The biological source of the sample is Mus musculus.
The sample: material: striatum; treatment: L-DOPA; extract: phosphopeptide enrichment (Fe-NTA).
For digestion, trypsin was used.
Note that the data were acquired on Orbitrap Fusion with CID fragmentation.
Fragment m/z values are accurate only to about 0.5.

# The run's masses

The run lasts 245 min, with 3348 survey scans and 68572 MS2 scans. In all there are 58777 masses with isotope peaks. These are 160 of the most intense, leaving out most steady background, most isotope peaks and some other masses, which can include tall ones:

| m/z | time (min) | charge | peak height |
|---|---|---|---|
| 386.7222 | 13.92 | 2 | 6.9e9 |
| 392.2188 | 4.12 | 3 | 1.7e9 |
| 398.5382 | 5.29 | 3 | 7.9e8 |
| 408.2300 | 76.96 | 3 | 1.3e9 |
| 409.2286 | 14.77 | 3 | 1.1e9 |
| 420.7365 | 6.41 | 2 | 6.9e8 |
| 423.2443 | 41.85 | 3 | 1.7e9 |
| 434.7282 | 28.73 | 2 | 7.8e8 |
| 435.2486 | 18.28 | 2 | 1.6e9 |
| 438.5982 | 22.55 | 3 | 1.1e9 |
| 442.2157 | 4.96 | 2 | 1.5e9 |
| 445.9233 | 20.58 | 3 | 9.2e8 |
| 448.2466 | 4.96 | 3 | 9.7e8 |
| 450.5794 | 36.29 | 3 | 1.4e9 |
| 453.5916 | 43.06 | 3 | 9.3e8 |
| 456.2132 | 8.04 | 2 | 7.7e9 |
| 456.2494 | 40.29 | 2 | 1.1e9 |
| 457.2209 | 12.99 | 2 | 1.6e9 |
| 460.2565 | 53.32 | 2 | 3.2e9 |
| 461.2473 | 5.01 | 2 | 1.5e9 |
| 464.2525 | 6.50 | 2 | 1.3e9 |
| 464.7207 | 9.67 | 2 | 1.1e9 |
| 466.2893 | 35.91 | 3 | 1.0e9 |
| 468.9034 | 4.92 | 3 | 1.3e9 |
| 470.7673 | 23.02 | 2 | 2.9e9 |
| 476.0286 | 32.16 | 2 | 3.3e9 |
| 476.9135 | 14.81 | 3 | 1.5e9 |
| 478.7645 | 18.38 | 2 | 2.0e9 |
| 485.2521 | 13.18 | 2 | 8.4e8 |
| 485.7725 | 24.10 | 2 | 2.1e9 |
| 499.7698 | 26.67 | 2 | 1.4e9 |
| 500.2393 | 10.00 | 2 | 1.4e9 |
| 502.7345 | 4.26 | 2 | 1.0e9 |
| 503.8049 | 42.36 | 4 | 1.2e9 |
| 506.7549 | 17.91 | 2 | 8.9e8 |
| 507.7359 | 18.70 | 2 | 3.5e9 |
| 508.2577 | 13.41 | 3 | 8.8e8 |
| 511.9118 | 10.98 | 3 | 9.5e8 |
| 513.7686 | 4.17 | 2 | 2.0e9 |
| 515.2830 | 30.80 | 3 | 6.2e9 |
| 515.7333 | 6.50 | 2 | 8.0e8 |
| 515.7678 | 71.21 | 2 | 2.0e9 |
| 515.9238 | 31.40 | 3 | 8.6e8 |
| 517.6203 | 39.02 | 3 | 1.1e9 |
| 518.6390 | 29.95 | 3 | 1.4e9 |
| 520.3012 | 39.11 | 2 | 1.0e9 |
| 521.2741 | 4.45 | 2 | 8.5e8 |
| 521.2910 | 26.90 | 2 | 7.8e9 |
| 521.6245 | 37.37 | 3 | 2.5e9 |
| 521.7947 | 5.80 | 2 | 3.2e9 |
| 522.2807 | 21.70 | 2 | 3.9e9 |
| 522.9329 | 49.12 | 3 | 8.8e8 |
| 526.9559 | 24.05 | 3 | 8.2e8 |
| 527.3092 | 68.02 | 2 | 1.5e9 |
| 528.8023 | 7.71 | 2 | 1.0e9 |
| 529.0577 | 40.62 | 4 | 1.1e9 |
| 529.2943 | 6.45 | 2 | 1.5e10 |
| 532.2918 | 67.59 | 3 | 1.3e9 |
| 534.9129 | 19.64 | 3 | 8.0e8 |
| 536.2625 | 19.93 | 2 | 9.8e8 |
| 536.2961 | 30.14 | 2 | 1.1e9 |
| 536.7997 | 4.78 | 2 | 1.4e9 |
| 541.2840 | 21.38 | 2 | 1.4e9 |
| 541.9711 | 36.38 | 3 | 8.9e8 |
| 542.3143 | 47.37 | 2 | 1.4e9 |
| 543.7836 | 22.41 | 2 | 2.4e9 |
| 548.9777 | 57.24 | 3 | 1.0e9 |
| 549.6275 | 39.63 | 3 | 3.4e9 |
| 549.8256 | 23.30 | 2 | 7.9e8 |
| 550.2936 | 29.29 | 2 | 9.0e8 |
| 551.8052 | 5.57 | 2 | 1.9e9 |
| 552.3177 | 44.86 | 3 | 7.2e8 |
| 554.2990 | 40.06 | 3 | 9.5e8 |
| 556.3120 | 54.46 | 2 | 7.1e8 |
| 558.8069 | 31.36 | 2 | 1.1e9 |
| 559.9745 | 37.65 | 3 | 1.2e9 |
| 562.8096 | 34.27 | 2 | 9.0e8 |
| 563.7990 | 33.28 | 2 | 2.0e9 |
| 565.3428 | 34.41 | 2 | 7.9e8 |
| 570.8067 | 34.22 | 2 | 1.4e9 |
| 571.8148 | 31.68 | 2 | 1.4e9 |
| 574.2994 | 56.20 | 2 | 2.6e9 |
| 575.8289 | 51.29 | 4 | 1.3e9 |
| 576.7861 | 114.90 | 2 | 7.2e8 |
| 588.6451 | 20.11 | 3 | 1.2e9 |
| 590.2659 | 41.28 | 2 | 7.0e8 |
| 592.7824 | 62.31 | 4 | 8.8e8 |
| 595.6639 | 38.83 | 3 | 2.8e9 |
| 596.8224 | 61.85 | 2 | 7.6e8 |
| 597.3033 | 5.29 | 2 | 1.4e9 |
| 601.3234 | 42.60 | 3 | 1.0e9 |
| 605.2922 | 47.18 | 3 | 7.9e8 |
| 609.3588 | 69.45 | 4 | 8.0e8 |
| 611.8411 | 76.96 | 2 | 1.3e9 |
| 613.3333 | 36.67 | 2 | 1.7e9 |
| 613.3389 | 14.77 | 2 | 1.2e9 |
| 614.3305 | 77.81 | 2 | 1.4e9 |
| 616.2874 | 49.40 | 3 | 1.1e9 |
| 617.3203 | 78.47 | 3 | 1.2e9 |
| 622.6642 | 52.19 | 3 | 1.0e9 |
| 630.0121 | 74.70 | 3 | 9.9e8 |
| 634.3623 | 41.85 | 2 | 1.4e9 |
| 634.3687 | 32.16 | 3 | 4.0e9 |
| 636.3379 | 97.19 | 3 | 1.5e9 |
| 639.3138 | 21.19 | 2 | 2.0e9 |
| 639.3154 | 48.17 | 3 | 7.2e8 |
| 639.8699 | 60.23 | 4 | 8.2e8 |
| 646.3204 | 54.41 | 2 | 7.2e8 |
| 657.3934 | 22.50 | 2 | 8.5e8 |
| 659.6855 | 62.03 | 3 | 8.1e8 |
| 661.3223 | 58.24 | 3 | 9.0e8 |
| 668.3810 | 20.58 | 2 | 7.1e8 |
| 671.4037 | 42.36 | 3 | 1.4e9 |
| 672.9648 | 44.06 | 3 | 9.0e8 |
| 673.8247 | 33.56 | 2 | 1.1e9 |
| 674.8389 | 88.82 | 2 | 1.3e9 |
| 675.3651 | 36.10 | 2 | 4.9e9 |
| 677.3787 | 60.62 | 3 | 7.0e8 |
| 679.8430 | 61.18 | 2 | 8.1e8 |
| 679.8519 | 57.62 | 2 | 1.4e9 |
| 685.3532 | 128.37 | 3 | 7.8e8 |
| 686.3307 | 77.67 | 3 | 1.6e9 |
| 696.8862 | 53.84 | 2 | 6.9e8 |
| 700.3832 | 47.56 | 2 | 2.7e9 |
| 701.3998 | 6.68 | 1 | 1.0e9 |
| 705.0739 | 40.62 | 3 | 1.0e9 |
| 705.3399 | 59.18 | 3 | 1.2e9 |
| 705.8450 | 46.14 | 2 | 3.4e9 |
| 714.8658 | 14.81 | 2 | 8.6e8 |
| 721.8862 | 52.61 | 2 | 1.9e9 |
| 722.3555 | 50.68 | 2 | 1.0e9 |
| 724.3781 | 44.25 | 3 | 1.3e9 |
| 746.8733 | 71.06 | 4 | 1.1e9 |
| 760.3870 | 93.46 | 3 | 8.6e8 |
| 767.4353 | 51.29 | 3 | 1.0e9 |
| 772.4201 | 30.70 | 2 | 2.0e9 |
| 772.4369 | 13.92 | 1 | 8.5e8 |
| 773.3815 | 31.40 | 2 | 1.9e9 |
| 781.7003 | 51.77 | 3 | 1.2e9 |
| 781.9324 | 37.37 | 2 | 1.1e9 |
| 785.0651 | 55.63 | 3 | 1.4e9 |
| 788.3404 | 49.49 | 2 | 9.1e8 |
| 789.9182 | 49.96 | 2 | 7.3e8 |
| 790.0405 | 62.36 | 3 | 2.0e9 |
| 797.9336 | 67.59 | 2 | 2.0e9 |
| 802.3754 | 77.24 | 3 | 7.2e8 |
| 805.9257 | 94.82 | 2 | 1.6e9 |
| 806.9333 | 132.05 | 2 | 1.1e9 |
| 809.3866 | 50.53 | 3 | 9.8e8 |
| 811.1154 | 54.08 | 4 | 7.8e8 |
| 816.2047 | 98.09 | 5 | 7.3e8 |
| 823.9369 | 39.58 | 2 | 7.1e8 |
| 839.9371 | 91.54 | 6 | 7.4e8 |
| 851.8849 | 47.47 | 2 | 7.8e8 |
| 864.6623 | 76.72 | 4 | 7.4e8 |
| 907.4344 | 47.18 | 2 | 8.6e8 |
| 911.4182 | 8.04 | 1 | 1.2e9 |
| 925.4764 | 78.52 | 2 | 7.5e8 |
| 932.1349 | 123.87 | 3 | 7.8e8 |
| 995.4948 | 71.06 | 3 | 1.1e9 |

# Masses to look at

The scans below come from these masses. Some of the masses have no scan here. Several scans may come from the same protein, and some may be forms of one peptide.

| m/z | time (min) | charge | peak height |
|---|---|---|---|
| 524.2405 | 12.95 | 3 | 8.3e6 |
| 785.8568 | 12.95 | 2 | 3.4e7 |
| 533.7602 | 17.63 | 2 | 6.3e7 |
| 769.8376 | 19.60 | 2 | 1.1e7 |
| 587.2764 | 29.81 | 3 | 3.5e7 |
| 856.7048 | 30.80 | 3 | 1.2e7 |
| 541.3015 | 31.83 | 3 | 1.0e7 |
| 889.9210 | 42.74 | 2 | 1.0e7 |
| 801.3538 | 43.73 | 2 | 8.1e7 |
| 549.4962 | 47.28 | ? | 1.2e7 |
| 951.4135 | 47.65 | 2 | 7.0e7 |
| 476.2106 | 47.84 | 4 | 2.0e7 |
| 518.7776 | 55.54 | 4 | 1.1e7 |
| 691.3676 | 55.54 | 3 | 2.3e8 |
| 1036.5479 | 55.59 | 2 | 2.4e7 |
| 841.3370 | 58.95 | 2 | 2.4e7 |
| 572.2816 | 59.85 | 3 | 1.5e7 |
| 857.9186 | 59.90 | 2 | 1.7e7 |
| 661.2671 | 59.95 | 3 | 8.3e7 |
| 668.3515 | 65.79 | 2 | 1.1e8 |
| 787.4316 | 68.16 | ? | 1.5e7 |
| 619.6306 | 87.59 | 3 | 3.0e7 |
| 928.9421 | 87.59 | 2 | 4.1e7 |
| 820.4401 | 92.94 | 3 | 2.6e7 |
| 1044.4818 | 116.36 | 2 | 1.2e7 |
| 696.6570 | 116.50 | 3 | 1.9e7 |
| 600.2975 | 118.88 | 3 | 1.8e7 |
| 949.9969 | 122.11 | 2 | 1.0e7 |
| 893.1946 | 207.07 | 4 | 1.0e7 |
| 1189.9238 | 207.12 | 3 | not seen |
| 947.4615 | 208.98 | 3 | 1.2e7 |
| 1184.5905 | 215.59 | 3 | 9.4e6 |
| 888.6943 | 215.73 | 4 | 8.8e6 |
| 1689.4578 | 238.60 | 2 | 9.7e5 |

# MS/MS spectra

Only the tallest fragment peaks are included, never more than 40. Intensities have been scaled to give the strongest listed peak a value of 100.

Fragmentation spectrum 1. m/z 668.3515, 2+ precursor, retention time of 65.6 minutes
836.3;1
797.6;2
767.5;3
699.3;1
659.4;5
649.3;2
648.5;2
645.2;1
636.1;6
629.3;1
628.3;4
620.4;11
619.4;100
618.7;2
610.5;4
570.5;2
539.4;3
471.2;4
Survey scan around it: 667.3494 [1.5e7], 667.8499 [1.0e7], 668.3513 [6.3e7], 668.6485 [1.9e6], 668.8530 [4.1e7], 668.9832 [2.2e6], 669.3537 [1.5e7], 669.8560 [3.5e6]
Shortlist:
* (+229.16)-TAS(+79.97)VEYK(+229.16) (prob. 0.75)
* (+229.16)-T(+79.97)ASVEYK(+229.16) (prob. 0.25)
The doubt is over which residue is modified.
From: Sphingomyelin phosphodiesterase 3 (Smpd3, Q9JJY3)
Interpreted peaks, assuming the first:
  619.4 prec-H3PO4++
  659.4 prec-H2O++
  471.2 b3-H3PO4+
  539.4 y2+
  767.5 y4+
  570.5 b4-H3PO4+
  699.3 b5-H3PO4+

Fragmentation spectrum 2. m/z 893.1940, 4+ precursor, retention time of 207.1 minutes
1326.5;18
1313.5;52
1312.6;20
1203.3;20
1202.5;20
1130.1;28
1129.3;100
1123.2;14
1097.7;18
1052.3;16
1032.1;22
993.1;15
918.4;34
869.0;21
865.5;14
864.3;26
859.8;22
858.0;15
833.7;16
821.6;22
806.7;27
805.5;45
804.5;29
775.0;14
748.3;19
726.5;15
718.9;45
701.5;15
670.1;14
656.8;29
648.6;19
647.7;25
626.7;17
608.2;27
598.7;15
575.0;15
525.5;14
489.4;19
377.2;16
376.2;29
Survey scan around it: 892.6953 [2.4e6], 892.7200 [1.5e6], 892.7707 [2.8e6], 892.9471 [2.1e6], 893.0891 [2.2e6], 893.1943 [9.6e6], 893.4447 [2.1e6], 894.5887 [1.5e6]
Shortlist:
* (+229.16)-SYS(+79.97)SSSGSLM(+15.99)PSLENLDLSQVAAISNDLK(+229.16) at M+2 (prob. 0.15)
* (+229.16)-SYSS(+79.97)SSGSLM(+15.99)PSLENLDLSQVAAISNDLK(+229.16) at M+2 (prob. 0.15)
* (+229.16)-SYSSS(+79.97)SGSLM(+15.99)PSLENLDLSQVAAISNDLK(+229.16) at M+2 (prob. 0.15)
* (+229.16)-SYSSSS(+79.97)GSLM(+15.99)PSLENLDLSQVAAISNDLK(+229.16) at M+2 (prob. 0.10)
The doubt is over which residue is modified.
From: Neurofilament light polypeptide (Nefl, P08551), if the peptide is right
Interpreted peaks, assuming the first:
  805.5 y5+
  918.4 y6+
  376.2 y1+
  806.7 y5+ iso1
  1032.1 b17-H2O++
  1202.5 y20++
  1312.6 b10+
  489.4 y2+
  1097.7 b18++
  1052.3 b8+
  701.5 y4-NH3+

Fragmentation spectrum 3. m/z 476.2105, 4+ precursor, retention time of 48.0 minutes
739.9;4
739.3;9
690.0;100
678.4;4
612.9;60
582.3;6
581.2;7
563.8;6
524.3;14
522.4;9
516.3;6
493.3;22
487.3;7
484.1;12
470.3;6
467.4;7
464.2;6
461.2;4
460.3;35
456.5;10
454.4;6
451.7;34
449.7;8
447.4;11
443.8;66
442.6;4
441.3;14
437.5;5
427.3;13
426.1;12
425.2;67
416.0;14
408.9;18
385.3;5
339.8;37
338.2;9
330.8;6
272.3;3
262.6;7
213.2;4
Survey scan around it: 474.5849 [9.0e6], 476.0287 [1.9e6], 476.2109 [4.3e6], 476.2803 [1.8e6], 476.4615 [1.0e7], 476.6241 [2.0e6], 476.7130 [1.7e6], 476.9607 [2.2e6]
Shortlist:
* (+229.16)-Y(+79.97)HGHSMSDPGVSYR (prob. 0.30)
* (+229.16)-YHGHS(+79.97)MSDPGVSYR (prob. 0.30)
* (+229.16)-YHGHSMS(+79.97)DPGVSYR (prob. 0.25)
The doubt is over which residue is modified.
From: Pyruvate dehydrogenase E1 component subunit alpha, somatic form, mitochondrial (Pdha1, P35486)
Interpreted peaks, assuming the first:
  690.0 b10++
  425.2 y3+
  612.9 b8++
  339.8 y6++
  460.3 b10+++
  493.3 b11+++
  408.9 b8+++
  524.3 y4+
  426.1 y3+ iso1
  739.3 b11++
  522.4 b12+++
  338.2 y2+
  581.2 y5+
  678.4 y6+
  213.2 y3++

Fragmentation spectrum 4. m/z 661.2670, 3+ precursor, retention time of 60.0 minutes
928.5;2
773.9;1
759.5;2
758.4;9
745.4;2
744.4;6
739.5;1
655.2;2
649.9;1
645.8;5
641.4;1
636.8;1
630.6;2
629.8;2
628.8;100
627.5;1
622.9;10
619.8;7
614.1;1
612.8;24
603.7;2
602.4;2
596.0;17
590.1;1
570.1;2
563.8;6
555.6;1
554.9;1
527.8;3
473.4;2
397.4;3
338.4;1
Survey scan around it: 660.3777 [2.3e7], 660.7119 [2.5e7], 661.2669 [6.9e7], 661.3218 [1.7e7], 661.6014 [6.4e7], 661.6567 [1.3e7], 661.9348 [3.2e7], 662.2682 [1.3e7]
Shortlist:
* (+229.16)-YHGHS(+79.97)MSDPGVS(+79.97)YR (prob. 0.50)
* (+229.16)-YHGHSMS(+79.97)DPGVS(+79.97)YR (prob. 0.20)
* (+229.16)-Y(+79.97)HGHSMSDPGVS(+79.97)YR (prob. 0.10)
* (+229.16)-YHGHS(+79.97)MSDPGVSY(+79.97)R (prob. 0.10)
The doubt is over which residue is modified.
From: Pyruvate dehydrogenase E1 component subunit alpha, somatic form, mitochondrial (Pdha1, P35486)
Interpreted peaks, assuming the first:
  628.8 prec-H3PO4+++
  612.8 b8++
  758.4 y6+
  563.8 b8-H3PO4++
  397.4 b5-H3PO4++
  759.5 y6+ iso1

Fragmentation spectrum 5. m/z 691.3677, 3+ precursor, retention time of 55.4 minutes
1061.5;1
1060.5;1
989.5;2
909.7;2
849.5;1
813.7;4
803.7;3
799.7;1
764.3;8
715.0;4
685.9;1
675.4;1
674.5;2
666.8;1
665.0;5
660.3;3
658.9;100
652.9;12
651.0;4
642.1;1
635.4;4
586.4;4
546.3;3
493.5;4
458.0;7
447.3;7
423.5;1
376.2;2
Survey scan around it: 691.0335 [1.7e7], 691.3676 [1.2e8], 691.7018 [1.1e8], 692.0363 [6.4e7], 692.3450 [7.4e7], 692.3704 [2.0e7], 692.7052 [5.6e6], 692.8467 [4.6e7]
Shortlist:
* (+229.16)-K(+229.16)EES(+79.97)AGEEQVAK(+229.16) (prob. 0.99)
From: Neurofilament light polypeptide (Nefl, P08551)
Interpreted peaks:
  658.9 prec-H3PO4+++
  764.3 b10-H3PO4++ or b9++
  447.3 y2+
  635.4 b7++
  813.7 b10++
  651.0 b8-H3PO4++
  715.0 b9-H3PO4++
  586.4 b7-H3PO4++
  493.5 b5-H3PO4++
  803.7 y5+
  546.3 y3+
  674.5 y4+
  376.2 y1+
  989.5 y7+
  675.4 y4+ iso1

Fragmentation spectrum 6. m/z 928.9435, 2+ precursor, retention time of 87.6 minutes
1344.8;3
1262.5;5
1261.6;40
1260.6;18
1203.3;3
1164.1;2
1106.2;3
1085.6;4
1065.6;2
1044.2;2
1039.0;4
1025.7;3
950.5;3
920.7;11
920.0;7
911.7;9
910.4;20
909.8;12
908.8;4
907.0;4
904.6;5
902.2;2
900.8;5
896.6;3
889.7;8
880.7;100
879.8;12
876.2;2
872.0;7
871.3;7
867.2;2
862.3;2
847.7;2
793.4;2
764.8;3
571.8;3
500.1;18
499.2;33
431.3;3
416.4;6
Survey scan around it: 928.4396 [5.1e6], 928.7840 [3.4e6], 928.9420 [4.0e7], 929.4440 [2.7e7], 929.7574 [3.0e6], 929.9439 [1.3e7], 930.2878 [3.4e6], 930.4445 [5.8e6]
Shortlist:
* (+229.16)-GET(+79.97)PVNSTMSIGQAR (prob. 0.90)
From: Guanine nucleotide-binding protein G(I)/G(S)/G(O) subunit gamma-3 (Gng3, P63216)
Interpreted peaks:
  499.2 b3-H3PO4+
  1260.6 y12+
  879.8 prec-H3PO4++
  920.0 prec-H2O++
  416.4 b2+
  431.3 y4+
  896.6 b7-H3PO4+
  950.5 y9+
  793.4 b5+

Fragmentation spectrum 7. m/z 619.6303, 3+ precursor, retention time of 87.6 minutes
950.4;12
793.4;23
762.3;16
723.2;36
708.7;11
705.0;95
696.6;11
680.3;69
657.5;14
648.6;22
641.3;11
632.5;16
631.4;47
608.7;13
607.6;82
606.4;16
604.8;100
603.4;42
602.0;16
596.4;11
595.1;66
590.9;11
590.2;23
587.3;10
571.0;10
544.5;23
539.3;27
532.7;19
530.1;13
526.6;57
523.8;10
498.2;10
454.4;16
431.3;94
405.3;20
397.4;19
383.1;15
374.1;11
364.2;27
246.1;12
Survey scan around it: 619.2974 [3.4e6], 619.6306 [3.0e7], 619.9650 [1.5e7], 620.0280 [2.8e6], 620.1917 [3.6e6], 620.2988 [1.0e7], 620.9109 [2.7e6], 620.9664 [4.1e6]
Same neutral mass as scan 6, at another charge and at about the same time. Recurring here: that scan's b5+, y4+ and y9+.
Shortlist:
* (+229.16)-GET(+79.97)PVNSTMSIGQAR (prob. 0.99)
From: Guanine nucleotide-binding protein G(I)/G(S)/G(O) subunit gamma-3 (Gng3, P63216)
Interpreted peaks:
  604.8 b9-H2O++
  705.0 b11-H2O++
  431.3 y4+
  631.4 y6+
  539.3 b8-H2O++
  793.4 b5+
  544.5 y5+
  648.6 b10-H2O++
  532.7 y10++
  762.3 y7+
  632.5 y6+ iso1
  657.5 b10++
  950.4 y9+
  246.1 y2+
  596.4 b4-H3PO4+
  374.1 y3+
  587.3 prec-H3PO4+++
  498.2 b7++

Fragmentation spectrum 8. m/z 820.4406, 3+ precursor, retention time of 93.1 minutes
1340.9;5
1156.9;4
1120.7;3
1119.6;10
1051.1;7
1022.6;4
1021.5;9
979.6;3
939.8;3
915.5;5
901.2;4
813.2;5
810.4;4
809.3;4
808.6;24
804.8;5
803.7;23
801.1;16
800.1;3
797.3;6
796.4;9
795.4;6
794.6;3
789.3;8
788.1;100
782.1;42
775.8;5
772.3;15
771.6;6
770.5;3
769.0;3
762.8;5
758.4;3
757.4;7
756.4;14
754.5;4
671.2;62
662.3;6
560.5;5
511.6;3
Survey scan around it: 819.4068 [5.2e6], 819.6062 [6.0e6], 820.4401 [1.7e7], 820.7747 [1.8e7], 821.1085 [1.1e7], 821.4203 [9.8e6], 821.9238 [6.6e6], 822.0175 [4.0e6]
Shortlist:
* (+229.16)-K(+229.16)EPVANQDPVS(+79.97)PSLVQGR (prob. 0.90)
From: Muscarinic acetylcholine receptor M2 (Chrm2, Q9ERZ4)
Interpreted peaks:
  788.1 prec-H3PO4+++
  671.2 b8++
  803.7 b11-H3PO4++
  756.4 y7+
  1119.6 y10+
  1021.5 y10-H3PO4+
  796.4 b3-NH3+
  757.4 y7+ iso1
  795.4 b3-H2O+
  1340.9 b8+
  560.5 y10++
  901.2 b12++
  1120.7 y10+ iso1
  769.0 b10++

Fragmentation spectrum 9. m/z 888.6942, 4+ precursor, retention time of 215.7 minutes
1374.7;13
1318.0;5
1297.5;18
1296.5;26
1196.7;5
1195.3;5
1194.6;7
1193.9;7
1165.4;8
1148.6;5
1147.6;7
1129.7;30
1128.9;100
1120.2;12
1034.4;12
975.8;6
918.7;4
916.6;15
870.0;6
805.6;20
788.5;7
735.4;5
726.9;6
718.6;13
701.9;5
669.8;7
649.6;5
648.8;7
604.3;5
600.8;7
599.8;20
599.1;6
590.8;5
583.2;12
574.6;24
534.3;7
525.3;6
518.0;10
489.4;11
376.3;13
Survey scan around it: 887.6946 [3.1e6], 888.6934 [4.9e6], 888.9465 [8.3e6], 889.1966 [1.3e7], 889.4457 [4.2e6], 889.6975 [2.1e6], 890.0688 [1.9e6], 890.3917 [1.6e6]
Shortlist:
* (+229.16)-S(+79.97)YSSSSGSLMPSLENLDLSQVAAISNDLK(+229.16) (prob. 0.20)
* (+229.16)-SYSSS(+79.97)SGSLMPSLENLDLSQVAAISNDLK(+229.16) (prob. 0.15)
* (+229.16)-SYS(+79.97)SSSGSLMPSLENLDLSQVAAISNDLK(+229.16) (prob. 0.15)
* (+229.16)-SYSS(+79.97)SSGSLMPSLENLDLSQVAAISNDLK(+229.16) (prob. 0.15)
The doubt is over which residue is modified.
From: Neurofilament light polypeptide (Nefl, P08551), if the peptide is right
Interpreted peaks, assuming the first:
  1128.9 y19++
  1296.5 b10+
  805.6 y5+
  599.8 b10-H3PO4++
  1297.5 b10+ iso1
  718.6 y4+
  376.3 y1+
  1374.7 y11+
  583.2 b9++
  1034.4 b8-H2O+
  489.4 y2+
  1165.4 b9+
  788.5 y5-NH3+
  1147.6 b9-H2O+
  975.8 b16++
  870.0 b15-H3PO4++
  604.3 y3+
  1148.6 b9-H2O+ iso1
  918.7 y6+

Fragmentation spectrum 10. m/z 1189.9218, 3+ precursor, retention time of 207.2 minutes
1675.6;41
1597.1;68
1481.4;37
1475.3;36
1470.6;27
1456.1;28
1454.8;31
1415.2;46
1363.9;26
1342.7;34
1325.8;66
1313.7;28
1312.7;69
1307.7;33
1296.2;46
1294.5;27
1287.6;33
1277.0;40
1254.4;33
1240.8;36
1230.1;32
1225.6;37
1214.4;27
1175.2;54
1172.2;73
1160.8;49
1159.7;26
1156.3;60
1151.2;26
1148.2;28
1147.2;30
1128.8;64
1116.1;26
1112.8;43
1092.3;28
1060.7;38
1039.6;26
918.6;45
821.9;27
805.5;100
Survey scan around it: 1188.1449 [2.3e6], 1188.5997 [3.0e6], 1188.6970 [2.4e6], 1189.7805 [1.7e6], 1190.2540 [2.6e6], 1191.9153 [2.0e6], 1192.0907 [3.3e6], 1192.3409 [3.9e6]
Shortlist:
* (+229.16)-SYSS(+79.97)SSGSLM(+15.99)PSLENLDLSQVAAISNDLK(+229.16) (prob. 0.10)
* (+229.16)-SYS(+79.97)SSSGSLM(+15.99)PSLENLDLSQVAAISNDLK(+229.16) (prob. 0.10)
* (+229.16)-SYSSS(+79.97)SGSLM(+15.99)PSLENLDLSQVAAISNDLK(+229.16) (prob. 0.10)
* (+229.16)-SYSSSS(+79.97)GSLM(+15.99)PSLENLDLSQVAAISNDLK(+229.16) (prob. 0.10)
The doubt is over which residue is modified.
From: Neurofilament light polypeptide (Nefl, P08551), if the peptide is right
Interpreted peaks, assuming the first:
  805.5 y5+
  1312.7 b10+
  1597.1 b28++
  1325.8 b23++
  1128.8 y19++
  1156.3 b20-H3PO4++
  918.6 y6+
  1060.7 y8+
  1313.7 b10+ iso1
  1092.3 b19-H3PO4++
  1294.5 b10-H2O+
  1159.7 y9+

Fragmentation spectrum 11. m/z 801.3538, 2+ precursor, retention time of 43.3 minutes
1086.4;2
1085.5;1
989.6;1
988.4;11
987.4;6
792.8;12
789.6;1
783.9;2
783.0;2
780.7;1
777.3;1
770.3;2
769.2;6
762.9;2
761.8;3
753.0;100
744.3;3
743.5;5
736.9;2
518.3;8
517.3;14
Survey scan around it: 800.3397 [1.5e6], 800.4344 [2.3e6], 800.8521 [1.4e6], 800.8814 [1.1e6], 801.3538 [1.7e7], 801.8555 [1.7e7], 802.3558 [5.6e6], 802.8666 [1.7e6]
Shortlist:
* (+229.16)-DGDSGSLGS(+79.97)PSASR (prob. 0.20)
* (+229.16)-DGDSGSLGSPSAS(+79.97)R (prob. 0.15)
* (+229.16)-DGDSGSLGSPS(+79.97)ASR (prob. 0.15)
* (+229.16)-DGDSGS(+79.97)LGSPSASR (prob. 0.05)
The doubt is over which residue is modified.
From: Sphingomyelin phosphodiesterase 3 (Smpd3, Q9JJY3), if the peptide is right
Interpreted peaks, assuming the first:
  517.3 b3+ or y5+

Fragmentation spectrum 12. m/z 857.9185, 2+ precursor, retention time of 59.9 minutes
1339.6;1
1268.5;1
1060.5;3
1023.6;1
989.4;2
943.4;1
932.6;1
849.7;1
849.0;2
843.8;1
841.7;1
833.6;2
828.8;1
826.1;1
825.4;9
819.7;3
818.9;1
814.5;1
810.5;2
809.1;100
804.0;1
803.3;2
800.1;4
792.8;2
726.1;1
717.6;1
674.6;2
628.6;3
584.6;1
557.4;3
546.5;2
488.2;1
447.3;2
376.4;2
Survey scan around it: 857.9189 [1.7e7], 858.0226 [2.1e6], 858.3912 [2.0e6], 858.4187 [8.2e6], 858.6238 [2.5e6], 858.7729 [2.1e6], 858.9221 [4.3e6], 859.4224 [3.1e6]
Shortlist:
* (+229.16)-EES(+79.97)AGEEQVAK(+229.16) (prob. 0.99)
From: Neurofilament light polypeptide (Nefl, P08551)
Interpreted peaks:
  809.1 prec-H3PO4++
  1060.5 y8+
  557.4 b3-H3PO4+
  628.6 b4-H3PO4+
  447.3 y2+
  943.4 b7-H3PO4+

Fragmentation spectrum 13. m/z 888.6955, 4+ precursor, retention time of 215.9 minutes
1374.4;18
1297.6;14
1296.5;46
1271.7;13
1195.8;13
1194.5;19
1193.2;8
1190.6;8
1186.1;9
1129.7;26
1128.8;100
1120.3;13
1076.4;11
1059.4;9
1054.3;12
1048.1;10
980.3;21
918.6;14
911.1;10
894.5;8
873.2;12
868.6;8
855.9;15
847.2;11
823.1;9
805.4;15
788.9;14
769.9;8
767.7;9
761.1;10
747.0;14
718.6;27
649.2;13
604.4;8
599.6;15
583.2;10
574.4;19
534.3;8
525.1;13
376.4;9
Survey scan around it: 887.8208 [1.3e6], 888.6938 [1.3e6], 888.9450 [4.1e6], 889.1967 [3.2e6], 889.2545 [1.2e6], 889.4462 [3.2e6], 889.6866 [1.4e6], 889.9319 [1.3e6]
Shortlist:
* (+229.16)-S(+79.97)YSSSSGSLMPSLENLDLSQVAAISNDLK(+229.16) (prob. 0.20)
* (+229.16)-SYS(+79.97)SSSGSLMPSLENLDLSQVAAISNDLK(+229.16) (prob. 0.15)
* (+229.16)-SYSS(+79.97)SSGSLMPSLENLDLSQVAAISNDLK(+229.16) (prob. 0.15)
* (+229.16)-SYSSS(+79.97)SGSLMPSLENLDLSQVAAISNDLK(+229.16) (prob. 0.15)
The doubt is over which residue is modified.
From: Neurofilament light polypeptide (Nefl, P08551), if the peptide is right
Interpreted peaks, assuming the first:
  1128.8 y19++
  1296.5 b10+
  718.6 y4+
  980.3 y16++
  1194.5 y20++
  1374.4 b24++
  805.4 y5+
  1297.6 b10+ iso1
  918.6 y6+
  376.4 y1+
  534.3 b9-H3PO4++
  604.4 y3+

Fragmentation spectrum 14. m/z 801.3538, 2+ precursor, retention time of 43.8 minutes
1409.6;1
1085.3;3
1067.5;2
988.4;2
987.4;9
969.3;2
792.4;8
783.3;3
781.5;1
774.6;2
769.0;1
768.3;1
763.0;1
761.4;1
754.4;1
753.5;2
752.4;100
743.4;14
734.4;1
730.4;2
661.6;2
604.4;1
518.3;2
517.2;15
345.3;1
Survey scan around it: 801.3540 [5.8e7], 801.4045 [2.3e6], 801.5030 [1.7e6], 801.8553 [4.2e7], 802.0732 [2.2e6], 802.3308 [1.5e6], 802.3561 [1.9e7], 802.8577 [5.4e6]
Shortlist:
* (+229.16)-DGDSGS(+79.97)LGSPSASR (prob. 0.25)
* (+229.16)-DGDS(+79.97)GSLGSPSASR (prob. 0.25)
* (+229.16)-DGDSGSLGSPS(+79.97)ASR (prob. 0.15)
* (+229.16)-DGDSGSLGS(+79.97)PSASR (prob. 0.10)
The doubt is over which residue is modified.
From: Sphingomyelin phosphodiesterase 3 (Smpd3, Q9JJY3), if the peptide is right
Interpreted peaks, assuming the first:
  752.4 prec-H3PO4++
  517.2 b3+ or y5+
  987.4 b9-H3PO4+ or y11-H3PO4+
  792.4 prec-H2O++
  730.4 b6-H3PO4+

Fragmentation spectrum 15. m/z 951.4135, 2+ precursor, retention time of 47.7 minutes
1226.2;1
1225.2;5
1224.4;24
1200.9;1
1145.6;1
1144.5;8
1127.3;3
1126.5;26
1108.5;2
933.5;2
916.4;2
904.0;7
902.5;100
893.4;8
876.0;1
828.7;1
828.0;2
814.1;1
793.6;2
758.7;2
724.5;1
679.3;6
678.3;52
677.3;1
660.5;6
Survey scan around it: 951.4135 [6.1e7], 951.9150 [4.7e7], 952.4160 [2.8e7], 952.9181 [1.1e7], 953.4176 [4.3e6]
Shortlist:
* (+229.16)-YHGHS(+79.97)MSDPGVSYR (prob. 0.30)
* (+229.16)-YHGHSMS(+79.97)DPGVSYR (prob. 0.30)
The doubt is over which residue is modified.
From: Pyruvate dehydrogenase E1 component subunit alpha, somatic form, mitochondrial (Pdha1, P35486), if the peptide is right
Interpreted peaks, assuming the first:
  902.5 prec-H3PO4++
  678.3 y6+
  1126.5 b8-H3PO4+
  1224.4 b8+
  660.5 y6-H2O+
  679.3 y6+ iso1
  1225.2 b8+ iso1

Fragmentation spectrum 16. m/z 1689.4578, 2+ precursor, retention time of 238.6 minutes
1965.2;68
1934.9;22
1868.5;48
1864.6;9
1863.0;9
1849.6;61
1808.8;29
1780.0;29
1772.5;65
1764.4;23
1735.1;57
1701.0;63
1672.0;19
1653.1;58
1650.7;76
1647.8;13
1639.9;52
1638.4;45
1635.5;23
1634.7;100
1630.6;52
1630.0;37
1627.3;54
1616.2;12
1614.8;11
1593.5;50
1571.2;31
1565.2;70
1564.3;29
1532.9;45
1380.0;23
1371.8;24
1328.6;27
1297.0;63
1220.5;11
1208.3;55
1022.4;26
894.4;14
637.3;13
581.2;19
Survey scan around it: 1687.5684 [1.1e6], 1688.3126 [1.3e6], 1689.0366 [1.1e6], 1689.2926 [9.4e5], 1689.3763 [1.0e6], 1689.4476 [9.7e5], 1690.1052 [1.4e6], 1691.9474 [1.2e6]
Shortlist: no confident match

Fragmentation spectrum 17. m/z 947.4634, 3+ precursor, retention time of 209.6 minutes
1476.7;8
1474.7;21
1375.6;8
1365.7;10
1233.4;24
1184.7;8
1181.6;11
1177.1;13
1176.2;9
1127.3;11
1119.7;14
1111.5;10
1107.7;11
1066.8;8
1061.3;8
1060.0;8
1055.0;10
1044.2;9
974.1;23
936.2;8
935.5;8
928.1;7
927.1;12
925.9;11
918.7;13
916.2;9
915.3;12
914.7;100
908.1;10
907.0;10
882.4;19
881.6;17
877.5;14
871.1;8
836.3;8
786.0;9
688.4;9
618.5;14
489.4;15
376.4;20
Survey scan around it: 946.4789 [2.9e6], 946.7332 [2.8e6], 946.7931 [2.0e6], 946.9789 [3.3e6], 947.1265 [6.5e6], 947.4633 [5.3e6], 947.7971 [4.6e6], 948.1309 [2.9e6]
Shortlist:
* (+229.16)-SMDSS(+79.97)DLSDGAVTLQEYLELK(+229.16) at M+1 (prob. 0.30)
* (+229.16)-SMDS(+79.97)SDLSDGAVTLQEYLELK(+229.16) at M+1 (prob. 0.25)
* (+229.16)-SMDSSDLS(+79.97)DGAVTLQEYLELK(+229.16) at M+1 (prob. 0.15)
* (+229.16)-S(+79.97)MDSSDLSDGAVTLQEYLELK(+229.16) at M+1 (prob. 0.15)
The doubt is over which residue is modified.
From: ARF GTPase-activating protein GIT1 (Git1, Q68FF6)
Interpreted peaks, assuming the first:
  914.7 prec-H3PO4+++
  1474.7 b12+
  376.4 y1+
  489.4 y2+
  618.5 y3+
  1127.3 b19-H3PO4++
  1111.5 b18++
  1055.0 b17++
  1176.2 b19++
  688.4 b11++
  1375.6 b11+

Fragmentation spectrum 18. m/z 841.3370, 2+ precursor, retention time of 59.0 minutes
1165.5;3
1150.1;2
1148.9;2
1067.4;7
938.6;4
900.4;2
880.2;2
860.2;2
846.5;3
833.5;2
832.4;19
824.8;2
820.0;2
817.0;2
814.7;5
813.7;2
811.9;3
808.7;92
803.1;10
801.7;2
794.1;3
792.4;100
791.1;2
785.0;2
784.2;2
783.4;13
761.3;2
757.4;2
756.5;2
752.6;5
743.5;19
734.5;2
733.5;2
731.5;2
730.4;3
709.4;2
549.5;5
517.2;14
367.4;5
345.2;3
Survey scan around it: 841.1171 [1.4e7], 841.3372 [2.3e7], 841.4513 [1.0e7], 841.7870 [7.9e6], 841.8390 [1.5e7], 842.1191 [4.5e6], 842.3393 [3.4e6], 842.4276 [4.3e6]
Shortlist:
* (+229.16)-DGDSGS(+79.97)LGS(+79.97)PSASR (prob. 0.20)
* (+229.16)-DGDS(+79.97)GSLGS(+79.97)PSASR (prob. 0.20)
* (+229.16)-DGDSGS(+79.97)LGSPSAS(+79.97)R (prob. 0.15)
* (+229.16)-DGDSGS(+79.97)LGSPS(+79.97)ASR (prob. 0.10)
The doubt is over which residue is modified.
From: Sphingomyelin phosphodiesterase 3 (Smpd3, Q9JJY3), if the peptide is right
Interpreted peaks, assuming the first:
  792.4 prec-H3PO4++
  832.4 prec-H2O++
  517.2 y5+ or b3+
  345.2 b1+
  730.4 b6-H3PO4+
  900.4 b8-H3PO4+
  756.5 y8-H3PO4+

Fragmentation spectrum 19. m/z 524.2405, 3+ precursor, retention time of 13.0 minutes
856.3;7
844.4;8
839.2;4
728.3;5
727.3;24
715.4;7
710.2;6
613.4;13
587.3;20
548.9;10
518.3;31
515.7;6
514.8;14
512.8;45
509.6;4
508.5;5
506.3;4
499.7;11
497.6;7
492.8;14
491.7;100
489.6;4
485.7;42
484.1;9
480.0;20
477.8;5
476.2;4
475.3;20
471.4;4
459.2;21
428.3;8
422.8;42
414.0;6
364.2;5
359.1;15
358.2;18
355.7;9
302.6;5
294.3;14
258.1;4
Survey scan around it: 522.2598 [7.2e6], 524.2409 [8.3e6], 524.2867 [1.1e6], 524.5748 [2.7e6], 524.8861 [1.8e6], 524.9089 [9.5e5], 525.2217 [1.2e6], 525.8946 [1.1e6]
Shortlist:
* (+229.16)-SAAQQENSS(+79.97)PSR (prob. 0.90)
* (+229.16)-SAAQQENS(+79.97)SPSR (prob. 0.05)
The doubt is over which residue is modified.
From: CDKN2A-interacting protein (Cdkn2aip, Q8BI72)
Interpreted peaks, assuming the first:
  491.7 prec-H3PO4+++
  422.8 b6++
  518.3 prec-H2O+++
  727.3 y6+
  459.2 b3+
  480.0 b7++
  587.3 b4+
  358.2 b5++
  294.3 b4++
  844.4 b6+
  715.4 b5+
  856.3 y7+
  710.2 y6-NH3+
  364.2 y6++
  728.3 y6+ iso1
  258.1 y5-H3PO4++

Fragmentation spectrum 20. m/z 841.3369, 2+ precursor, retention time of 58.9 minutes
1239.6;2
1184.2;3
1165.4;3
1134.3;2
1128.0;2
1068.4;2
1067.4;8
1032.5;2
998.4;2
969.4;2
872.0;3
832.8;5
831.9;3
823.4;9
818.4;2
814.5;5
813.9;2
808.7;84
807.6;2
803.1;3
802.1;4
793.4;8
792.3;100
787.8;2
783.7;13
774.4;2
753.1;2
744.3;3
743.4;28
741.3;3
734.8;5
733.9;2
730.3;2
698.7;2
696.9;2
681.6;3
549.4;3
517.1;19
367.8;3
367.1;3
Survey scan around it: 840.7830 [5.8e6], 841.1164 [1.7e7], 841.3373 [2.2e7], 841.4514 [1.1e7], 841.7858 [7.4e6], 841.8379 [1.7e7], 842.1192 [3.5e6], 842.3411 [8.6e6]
Shortlist:
* (+229.16)-DGDSGS(+79.97)LGSPSAS(+79.97)R (prob. 0.20)
* (+229.16)-DGDSGS(+79.97)LGSPS(+79.97)ASR (prob. 0.15)
* (+229.16)-DGDS(+79.97)GSLGS(+79.97)PSASR (prob. 0.15)
* (+229.16)-DGDS(+79.97)GSLGSPSAS(+79.97)R (prob. 0.15)
The doubt is over which residue is modified.
From: Sphingomyelin phosphodiesterase 3 (Smpd3, Q9JJY3), if the peptide is right
Interpreted peaks, assuming the first:
  792.3 prec-H3PO4++
  517.1 b3+
  1165.4 y11+
  741.3 y7+
  730.3 b6-H3PO4+
  998.4 b8+
  1239.6 y13-H3PO4+

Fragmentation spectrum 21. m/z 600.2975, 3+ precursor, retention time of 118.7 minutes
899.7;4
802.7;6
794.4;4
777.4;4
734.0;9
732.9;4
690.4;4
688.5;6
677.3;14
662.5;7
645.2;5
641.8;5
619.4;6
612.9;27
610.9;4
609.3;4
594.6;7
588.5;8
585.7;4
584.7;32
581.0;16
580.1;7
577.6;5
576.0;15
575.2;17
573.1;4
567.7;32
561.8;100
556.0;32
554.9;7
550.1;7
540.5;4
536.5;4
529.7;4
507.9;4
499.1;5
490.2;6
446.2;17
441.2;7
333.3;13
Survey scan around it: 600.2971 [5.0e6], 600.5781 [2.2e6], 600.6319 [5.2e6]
Shortlist:
* (+229.16)-SLSS(+79.97)PTDNLELSAR (prob. 0.65)
* (+229.16)-SLSSPT(+79.97)DNLELSAR (prob. 0.10)
* (+229.16)-SLS(+79.97)SPTDNLELSAR (prob. 0.05)
* (+229.16)-S(+79.97)LSSPTDNLELSAR (prob. 0.05)
The doubt is over which residue is modified.
From: ARF GTPase-activating protein GIT1 (Git1, Q68FF6)
Interpreted peaks, assuming the first:
  567.7 prec-H3PO4+++
  612.9 b9++
  446.2 y4+
  575.2 y5+
  677.3 b10++ or y12-NH3++
  333.3 y3+
  734.0 b11++
  802.7 y7+
  688.5 y6+

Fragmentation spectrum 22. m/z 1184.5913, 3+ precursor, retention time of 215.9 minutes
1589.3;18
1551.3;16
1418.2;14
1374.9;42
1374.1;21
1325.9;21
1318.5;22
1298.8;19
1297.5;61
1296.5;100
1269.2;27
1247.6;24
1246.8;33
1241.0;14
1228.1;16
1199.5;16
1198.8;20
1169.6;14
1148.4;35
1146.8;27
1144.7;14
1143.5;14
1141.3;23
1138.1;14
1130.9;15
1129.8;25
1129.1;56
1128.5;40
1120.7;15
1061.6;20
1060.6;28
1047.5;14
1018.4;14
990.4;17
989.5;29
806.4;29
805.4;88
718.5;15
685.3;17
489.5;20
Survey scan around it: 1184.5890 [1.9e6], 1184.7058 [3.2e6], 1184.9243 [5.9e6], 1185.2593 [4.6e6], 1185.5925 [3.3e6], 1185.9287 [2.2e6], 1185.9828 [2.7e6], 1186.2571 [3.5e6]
Shortlist:
* (+229.16)-SYSSS(+79.97)SGSLMPSLENLDLSQVAAISNDLK(+229.16) (prob. 0.15)
* (+229.16)-SYSSSSGS(+79.97)LMPSLENLDLSQVAAISNDLK(+229.16) (prob. 0.15)
* (+229.16)-SYSS(+79.97)SSGSLMPSLENLDLSQVAAISNDLK(+229.16) (prob. 0.15)
* (+229.16)-SYSSSS(+79.97)GSLMPSLENLDLSQVAAISNDLK(+229.16) (prob. 0.15)
The doubt is over which residue is modified.
From: Neurofilament light polypeptide (Nefl, P08551), if the peptide is right
Interpreted peaks, assuming the first:
  1296.5 b10+
  805.4 y5+
  1297.5 b10+ iso1
  1129.1 y19++
  1374.9 y11+
  1148.4 b20-H3PO4++
  1246.8 b21++
  989.5 y7+
  806.4 y5+ iso1
  1060.6 y8+
  1374.1 b24++
  1061.6 y8+ iso1
  489.5 y2+
  990.4 y7+ iso1
  718.5 y4+
  1418.2 b25++

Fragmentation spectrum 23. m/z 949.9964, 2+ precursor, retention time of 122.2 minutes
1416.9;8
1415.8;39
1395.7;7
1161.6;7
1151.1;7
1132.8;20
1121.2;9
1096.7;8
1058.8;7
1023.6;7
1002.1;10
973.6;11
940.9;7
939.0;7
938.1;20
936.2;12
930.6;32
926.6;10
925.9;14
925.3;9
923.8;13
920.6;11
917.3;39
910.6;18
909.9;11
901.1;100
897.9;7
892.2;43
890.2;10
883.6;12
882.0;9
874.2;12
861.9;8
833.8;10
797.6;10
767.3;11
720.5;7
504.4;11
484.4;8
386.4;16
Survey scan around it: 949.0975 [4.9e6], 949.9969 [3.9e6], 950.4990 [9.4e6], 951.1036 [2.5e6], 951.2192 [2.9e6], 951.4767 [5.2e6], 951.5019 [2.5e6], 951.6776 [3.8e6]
Shortlist:
* (+229.16)-SS(+79.97)PADLVTVTDQK(+229.16) (prob. 0.75)
* (+229.16)-S(+79.97)SPADLVTVTDQK(+229.16) (prob. 0.15)
The doubt is over which residue is modified.
From: Inositol monophosphatase 1 (Impa1, O55023)
Interpreted peaks, assuming the first:
  901.1 prec-H3PO4++
  1415.8 y11+
  1132.8 y8+
  386.4 b2-H3PO4+
  767.3 b5+
  920.6 y6+
  504.4 y2+
  484.4 b2+
  1416.9 y11+ iso1
  1161.6 b9-H2O+
  720.5 y4+
  940.9 prec-H2O++
  1395.7 b11+

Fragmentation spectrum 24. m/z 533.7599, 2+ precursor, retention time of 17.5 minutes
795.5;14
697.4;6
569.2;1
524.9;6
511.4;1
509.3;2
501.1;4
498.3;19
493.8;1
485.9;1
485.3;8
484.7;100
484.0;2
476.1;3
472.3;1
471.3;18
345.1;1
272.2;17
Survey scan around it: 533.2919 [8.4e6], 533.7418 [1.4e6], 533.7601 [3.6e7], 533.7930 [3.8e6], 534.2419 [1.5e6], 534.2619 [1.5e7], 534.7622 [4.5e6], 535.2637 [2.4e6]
Shortlist:
* (+229.16)-T(+79.97)ASPEPR (prob. 0.30)
* (+229.16)-PS(+79.97)TAEPR (prob. 0.20)
Different peptides fit this precursor.
Interpreted peaks, assuming the first:
  484.7 prec-H3PO4++
  498.3 y4+
  471.3 b3-H3PO4+
  272.2 y2+
  795.5 b5+
  697.4 b5-H3PO4+
  524.9 prec-H2O++
  569.2 b3+
  472.3 b3-H3PO4+ iso1

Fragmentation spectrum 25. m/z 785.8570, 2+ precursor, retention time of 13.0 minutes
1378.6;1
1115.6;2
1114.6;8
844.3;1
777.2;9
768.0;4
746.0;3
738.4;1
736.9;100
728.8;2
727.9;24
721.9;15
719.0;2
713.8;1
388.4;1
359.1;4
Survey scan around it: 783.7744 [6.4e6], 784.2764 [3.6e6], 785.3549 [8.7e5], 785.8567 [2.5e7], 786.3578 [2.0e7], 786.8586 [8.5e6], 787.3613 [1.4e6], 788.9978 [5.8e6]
Shortlist:
* (+229.16)-SAAQQENSS(+79.97)PSR (prob. 0.70)
* (+229.16)-SAAQQENS(+79.97)SPSR (prob. 0.15)
The doubt is over which residue is modified.
From: CDKN2A-interacting protein (Cdkn2aip, Q8BI72)
Interpreted peaks, assuming the first:
  736.9 prec-H3PO4++
  1114.6 b9-H3PO4+
  359.1 y3+
  1115.6 b9-H3PO4+ iso1
  844.3 b6+
  1378.6 b11-H2O+

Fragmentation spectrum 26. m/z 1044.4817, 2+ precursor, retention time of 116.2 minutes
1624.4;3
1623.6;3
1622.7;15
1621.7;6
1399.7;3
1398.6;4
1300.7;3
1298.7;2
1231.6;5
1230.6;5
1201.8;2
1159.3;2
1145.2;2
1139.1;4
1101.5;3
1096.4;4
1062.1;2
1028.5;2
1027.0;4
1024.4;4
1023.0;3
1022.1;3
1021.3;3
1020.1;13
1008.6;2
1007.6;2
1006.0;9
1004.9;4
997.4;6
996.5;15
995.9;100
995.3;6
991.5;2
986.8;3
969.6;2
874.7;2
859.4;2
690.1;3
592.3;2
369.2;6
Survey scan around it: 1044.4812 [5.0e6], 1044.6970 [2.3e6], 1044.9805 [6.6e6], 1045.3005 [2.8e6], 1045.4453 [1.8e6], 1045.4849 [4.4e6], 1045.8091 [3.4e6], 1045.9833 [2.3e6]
Shortlist:
* (+229.16)-GGPC(+57.02)VESWGAPAPGS(+79.97)PPR (prob. 0.90)
From: Calcium/calmodulin-dependent protein kinase kinase 2 (Camkk2, Q8C078)
Interpreted peaks:
  995.9 prec-H3PO4++
  369.2 y3+
  1621.7 b15-H3PO4+
  1230.6 b10+
  1231.6 b10+ iso1
  1398.6 b12+
  1399.7 b12+ iso1
  690.1 y6+
  592.3 y6-H3PO4+

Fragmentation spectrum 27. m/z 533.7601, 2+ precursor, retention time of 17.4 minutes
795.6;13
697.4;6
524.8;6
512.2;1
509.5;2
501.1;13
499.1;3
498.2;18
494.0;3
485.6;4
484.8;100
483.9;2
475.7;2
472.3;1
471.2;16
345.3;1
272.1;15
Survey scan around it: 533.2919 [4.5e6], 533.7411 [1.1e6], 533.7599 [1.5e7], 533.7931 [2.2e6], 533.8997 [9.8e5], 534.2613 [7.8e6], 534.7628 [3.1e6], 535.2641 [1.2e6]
Shortlist:
* (+229.16)-PS(+79.97)TAEPR (prob. 0.60)
Interpreted peaks:
  484.8 prec-H3PO4++
  272.1 y2+
  795.6 b5+
  697.4 b5-H3PO4+
  524.8 prec-H2O++
  494.0 b2+

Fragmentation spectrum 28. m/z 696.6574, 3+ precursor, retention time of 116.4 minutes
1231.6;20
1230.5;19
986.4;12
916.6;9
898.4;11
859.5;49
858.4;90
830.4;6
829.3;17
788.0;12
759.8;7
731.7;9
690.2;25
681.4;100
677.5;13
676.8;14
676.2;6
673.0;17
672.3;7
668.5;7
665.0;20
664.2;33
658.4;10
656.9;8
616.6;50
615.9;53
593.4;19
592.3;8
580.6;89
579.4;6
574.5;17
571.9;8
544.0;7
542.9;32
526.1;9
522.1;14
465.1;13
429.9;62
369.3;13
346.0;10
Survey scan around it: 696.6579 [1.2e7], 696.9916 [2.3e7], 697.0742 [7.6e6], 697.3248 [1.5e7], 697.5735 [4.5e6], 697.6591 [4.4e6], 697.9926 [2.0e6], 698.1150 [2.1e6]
The same neutral mass as scan 26, at another charge and at about the same time. Shared peaks include that scan's b10+, y3+ and y6+.
Shortlist:
* (+229.16)-GGPC(+57.02)VESWGAPAPGS(+79.97)PPR (prob. 0.90)
From: Calcium/calmodulin-dependent protein kinase kinase 2 (Camkk2, Q8C078)
Interpreted peaks:
  858.4 y8+
  580.6 b9++
  429.9 y8++
  615.9 b10++
  859.5 y8+ iso1
  664.2 prec-H3PO4+++
  690.2 y6+
  1230.5 b10+
  593.4 y5+
  829.3 b6+
  465.1 y9++
  369.3 y3+
  986.4 y10+
  898.4 b7-H2O+
  592.3 y6-H3PO4+
  830.4 b6+ iso1

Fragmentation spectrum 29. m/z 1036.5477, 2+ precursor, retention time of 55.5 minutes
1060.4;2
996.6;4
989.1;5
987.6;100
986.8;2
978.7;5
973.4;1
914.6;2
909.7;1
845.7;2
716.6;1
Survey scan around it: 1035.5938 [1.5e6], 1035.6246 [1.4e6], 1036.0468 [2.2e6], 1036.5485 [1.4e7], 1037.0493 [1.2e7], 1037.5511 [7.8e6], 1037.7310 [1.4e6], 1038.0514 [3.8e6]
Shortlist:
* (+229.16)-K(+229.16)EES(+79.97)AGEEQVAK(+229.16) (prob. 0.90)
From: Neurofilament light polypeptide (Nefl, P08551)
Interpreted peaks:
  987.6 prec-H3PO4++
  845.7 b3+
  914.6 b4-H3PO4+

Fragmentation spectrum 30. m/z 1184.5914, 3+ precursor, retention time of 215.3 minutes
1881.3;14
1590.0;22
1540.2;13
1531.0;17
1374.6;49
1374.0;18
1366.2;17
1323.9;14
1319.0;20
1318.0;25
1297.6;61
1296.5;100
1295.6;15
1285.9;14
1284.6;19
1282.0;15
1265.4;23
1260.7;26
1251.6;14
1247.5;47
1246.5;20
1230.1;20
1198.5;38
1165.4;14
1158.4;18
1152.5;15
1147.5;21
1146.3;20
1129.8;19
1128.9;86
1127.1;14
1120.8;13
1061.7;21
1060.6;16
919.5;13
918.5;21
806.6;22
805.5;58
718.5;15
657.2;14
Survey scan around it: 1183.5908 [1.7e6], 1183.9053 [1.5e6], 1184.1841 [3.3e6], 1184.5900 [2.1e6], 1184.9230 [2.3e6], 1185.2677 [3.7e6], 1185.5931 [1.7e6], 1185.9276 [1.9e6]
Shortlist:
* (+229.16)-SYS(+79.97)SSSGSLMPSLENLDLSQVAAISNDLK(+229.16) (prob. 0.20)
* (+229.16)-SYSSS(+79.97)SGSLMPSLENLDLSQVAAISNDLK(+229.16) (prob. 0.15)
* (+229.16)-SYSS(+79.97)SSGSLMPSLENLDLSQVAAISNDLK(+229.16) (prob. 0.15)
* (+229.16)-SYSSSS(+79.97)GSLMPSLENLDLSQVAAISNDLK(+229.16) (prob. 0.15)
The doubt is over which residue is modified.
From: Neurofilament light polypeptide (Nefl, P08551), if the peptide is right
Interpreted peaks, assuming the first:
  1296.5 b10+
  1128.9 y19++
  1297.6 b10+ iso1
  805.5 y5+
  1374.6 y11+
  1198.5 b10-H3PO4+
  1318.0 b23++
  806.6 y5+ iso1
  918.5 y6+
  1147.5 b9-H2O+
  1246.5 b21++
  1374.0 b24++
  1366.2 y24++
  1060.6 y8+
  718.5 y4+
  1282.0 b22++
  1295.6 b11-H3PO4+
  1165.4 b9+
  919.5 y6+ iso1
  1540.2 b28-H3PO4++

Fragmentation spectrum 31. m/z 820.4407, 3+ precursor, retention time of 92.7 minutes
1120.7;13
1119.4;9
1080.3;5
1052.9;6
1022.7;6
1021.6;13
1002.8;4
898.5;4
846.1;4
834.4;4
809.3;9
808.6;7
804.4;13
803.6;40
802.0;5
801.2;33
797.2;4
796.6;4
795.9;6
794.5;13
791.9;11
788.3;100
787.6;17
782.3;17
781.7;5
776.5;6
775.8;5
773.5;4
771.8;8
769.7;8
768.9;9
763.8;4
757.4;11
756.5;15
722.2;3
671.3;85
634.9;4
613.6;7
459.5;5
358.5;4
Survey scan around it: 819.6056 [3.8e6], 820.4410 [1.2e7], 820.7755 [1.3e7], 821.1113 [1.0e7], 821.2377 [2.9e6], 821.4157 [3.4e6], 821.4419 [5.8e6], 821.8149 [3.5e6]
The same precursor as scan 8 and at about the same time. Shared peaks include scan 8's b8++, b10++, y7+ and y10+.
Shortlist:
* (+229.16)-K(+229.16)EPVANQDPVS(+79.97)PSLVQGR (prob. 0.90)
From: Muscarinic acetylcholine receptor M2 (Chrm2, Q9ERZ4)
Interpreted peaks:
  671.3 b8++
  803.6 b11-H3PO4++
  756.5 y7+
  1021.6 y10-H3PO4+
  768.9 b10++
  1119.4 y10+
  613.6 b7++
  459.5 y4+
  796.6 b3-NH3+

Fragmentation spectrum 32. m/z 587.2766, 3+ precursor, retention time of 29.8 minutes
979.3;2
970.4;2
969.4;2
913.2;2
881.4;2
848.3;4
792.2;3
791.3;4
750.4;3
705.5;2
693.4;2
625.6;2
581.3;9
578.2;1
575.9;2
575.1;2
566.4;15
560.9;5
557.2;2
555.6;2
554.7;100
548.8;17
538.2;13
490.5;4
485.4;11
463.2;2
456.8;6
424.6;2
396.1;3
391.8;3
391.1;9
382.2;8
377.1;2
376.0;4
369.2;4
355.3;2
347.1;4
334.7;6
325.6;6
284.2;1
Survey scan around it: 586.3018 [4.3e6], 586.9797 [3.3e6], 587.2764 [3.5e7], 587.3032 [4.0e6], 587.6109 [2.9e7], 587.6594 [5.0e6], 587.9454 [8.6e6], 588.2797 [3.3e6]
Shortlist:
* (+229.16)-AEHTLMGPGGS(+79.97)THR (prob. 0.65)
* (+229.16)-AEHTLMGPGGST(+79.97)HR (prob. 0.20)
The doubt is over which residue is modified.
From: ARF GTPase-activating protein GIT1 (Git1, Q68FF6)
Interpreted peaks, assuming the first:
  554.7 prec-H3PO4+++
  538.2 y10-NH3++ or y10-H2O++
  485.4 b7++
  391.1 b5++
  581.3 prec-H2O+++
  382.2 b5-H2O++
  456.8 b6++
  334.7 b4++
  791.3 y7+
  848.3 y8+
  490.5 y9++
  376.0 y8-H3PO4++
  347.1 y7-H3PO4++
  750.4 y8-H3PO4+
  792.2 y7+ iso1
  881.4 y9-H3PO4+
  693.4 y7-H3PO4+
  979.3 y9+
  424.6 y8++
  969.4 b7+

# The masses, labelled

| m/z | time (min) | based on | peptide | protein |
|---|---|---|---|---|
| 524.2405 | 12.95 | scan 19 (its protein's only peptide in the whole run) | (+229.16)-SAAQQENSS(+79.97)PSR (site uncertain) | Cdkn2aip (rests on one peptide) |
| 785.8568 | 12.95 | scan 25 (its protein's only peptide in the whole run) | (+229.16)-SAAQQENSS(+79.97)PSR (site uncertain) | Cdkn2aip (rests on one peptide) |
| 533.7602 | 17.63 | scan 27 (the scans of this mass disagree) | (+229.16)-PS(+79.97)TAEPR (uncertain) | - |
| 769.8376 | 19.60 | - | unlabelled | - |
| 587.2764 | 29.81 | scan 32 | (+229.16)-AEHTLMGPGGS(+79.97)THR (site uncertain) | Git1 |
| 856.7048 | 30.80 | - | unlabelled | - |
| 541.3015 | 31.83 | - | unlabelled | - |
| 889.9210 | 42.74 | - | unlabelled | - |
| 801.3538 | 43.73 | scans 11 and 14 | (+229.16)-DGDSGS(+79.97)LGSPSASR (only a guess) | Smpd3, if the peptide is right |
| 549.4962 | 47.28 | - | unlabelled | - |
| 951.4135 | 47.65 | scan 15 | (+229.16)-YHGHS(+79.97)MSDPGVSYR (only a guess) | Pdha1, if the peptide is right |
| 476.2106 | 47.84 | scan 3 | (+229.16)-Y(+79.97)HGHSMSDPGVSYR (site uncertain) | Pdha1 |
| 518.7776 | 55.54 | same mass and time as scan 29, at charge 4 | (+229.16)-K(+229.16)EES(+79.97)AGEEQVAK(+229.16) | Nefl |
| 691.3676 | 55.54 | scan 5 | (+229.16)-K(+229.16)EES(+79.97)AGEEQVAK(+229.16) | Nefl |
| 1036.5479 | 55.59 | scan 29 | (+229.16)-K(+229.16)EES(+79.97)AGEEQVAK(+229.16) | Nefl |
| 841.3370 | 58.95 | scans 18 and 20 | (+229.16)-DGDSGS(+79.97)LGS(+79.97)PSASR (only a guess) | Smpd3, if the peptide is right |
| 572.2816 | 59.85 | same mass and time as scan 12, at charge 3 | (+229.16)-EES(+79.97)AGEEQVAK(+229.16) | Nefl |
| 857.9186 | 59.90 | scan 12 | (+229.16)-EES(+79.97)AGEEQVAK(+229.16) | Nefl |
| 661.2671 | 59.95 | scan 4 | (+229.16)-YHGHS(+79.97)MSDPGVS(+79.97)YR (site uncertain) | Pdha1 |
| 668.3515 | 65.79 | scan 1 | (+229.16)-TAS(+79.97)VEYK(+229.16) (site uncertain) | Smpd3 |
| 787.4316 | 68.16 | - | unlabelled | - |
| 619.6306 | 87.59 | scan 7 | (+229.16)-GET(+79.97)PVNSTMSIGQAR | Gng3 |
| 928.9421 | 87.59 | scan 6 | (+229.16)-GET(+79.97)PVNSTMSIGQAR | Gng3 |
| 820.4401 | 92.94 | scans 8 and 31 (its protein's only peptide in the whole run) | (+229.16)-K(+229.16)EPVANQDPVS(+79.97)PSLVQGR | Chrm2 (rests on one peptide) |
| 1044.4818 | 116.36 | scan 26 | (+229.16)-GGPC(+57.02)VESWGAPAPGS(+79.97)PPR | Camkk2 |
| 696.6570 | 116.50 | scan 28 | (+229.16)-GGPC(+57.02)VESWGAPAPGS(+79.97)PPR | Camkk2 |
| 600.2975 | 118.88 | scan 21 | (+229.16)-SLSS(+79.97)PTDNLELSAR (site uncertain) | Git1 |
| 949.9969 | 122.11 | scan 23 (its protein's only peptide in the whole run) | (+229.16)-SS(+79.97)PADLVTVTDQK(+229.16) (site uncertain) | Impa1 (rests on one peptide) |
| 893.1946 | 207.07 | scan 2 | (+229.16)-SYS(+79.97)SSSGSLM(+15.99)PSLENLDLSQVAAISNDLK(+229.16) at M+2 (only a guess) | Nefl, if the peptide is right |
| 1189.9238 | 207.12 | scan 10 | (+229.16)-SYSS(+79.97)SSGSLM(+15.99)PSLENLDLSQVAAISNDLK(+229.16) (only a guess) | Nefl, if the peptide is right |
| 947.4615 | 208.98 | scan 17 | (+229.16)-SMDSS(+79.97)DLSDGAVTLQEYLELK(+229.16) at M+1 (site uncertain) | Git1 |
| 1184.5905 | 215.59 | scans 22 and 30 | (+229.16)-SYS(+79.97)SSSGSLMPSLENLDLSQVAAISNDLK(+229.16) (only a guess) | Nefl, if the peptide is right |
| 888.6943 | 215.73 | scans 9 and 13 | (+229.16)-S(+79.97)YSSSSGSLMPSLENLDLSQVAAISNDLK(+229.16) (only a guess) | Nefl, if the peptide is right |
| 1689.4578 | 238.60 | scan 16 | unlabelled | - |

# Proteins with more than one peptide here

- Scans 5, 12 and 29: 2 peptides of Neurofilament light polypeptide (Nefl, P08551). These scans cover residues 529-540 of its 543 residues. Scans 2, 9, 10, 13, 22 and 30 may belong here too.
- Scans 17, 21 and 32: 3 peptides of ARF GTPase-activating protein GIT1 (Git1, Q68FF6). These scans cover residues 368-381, 419-439 and 497-510 of its 770 residues.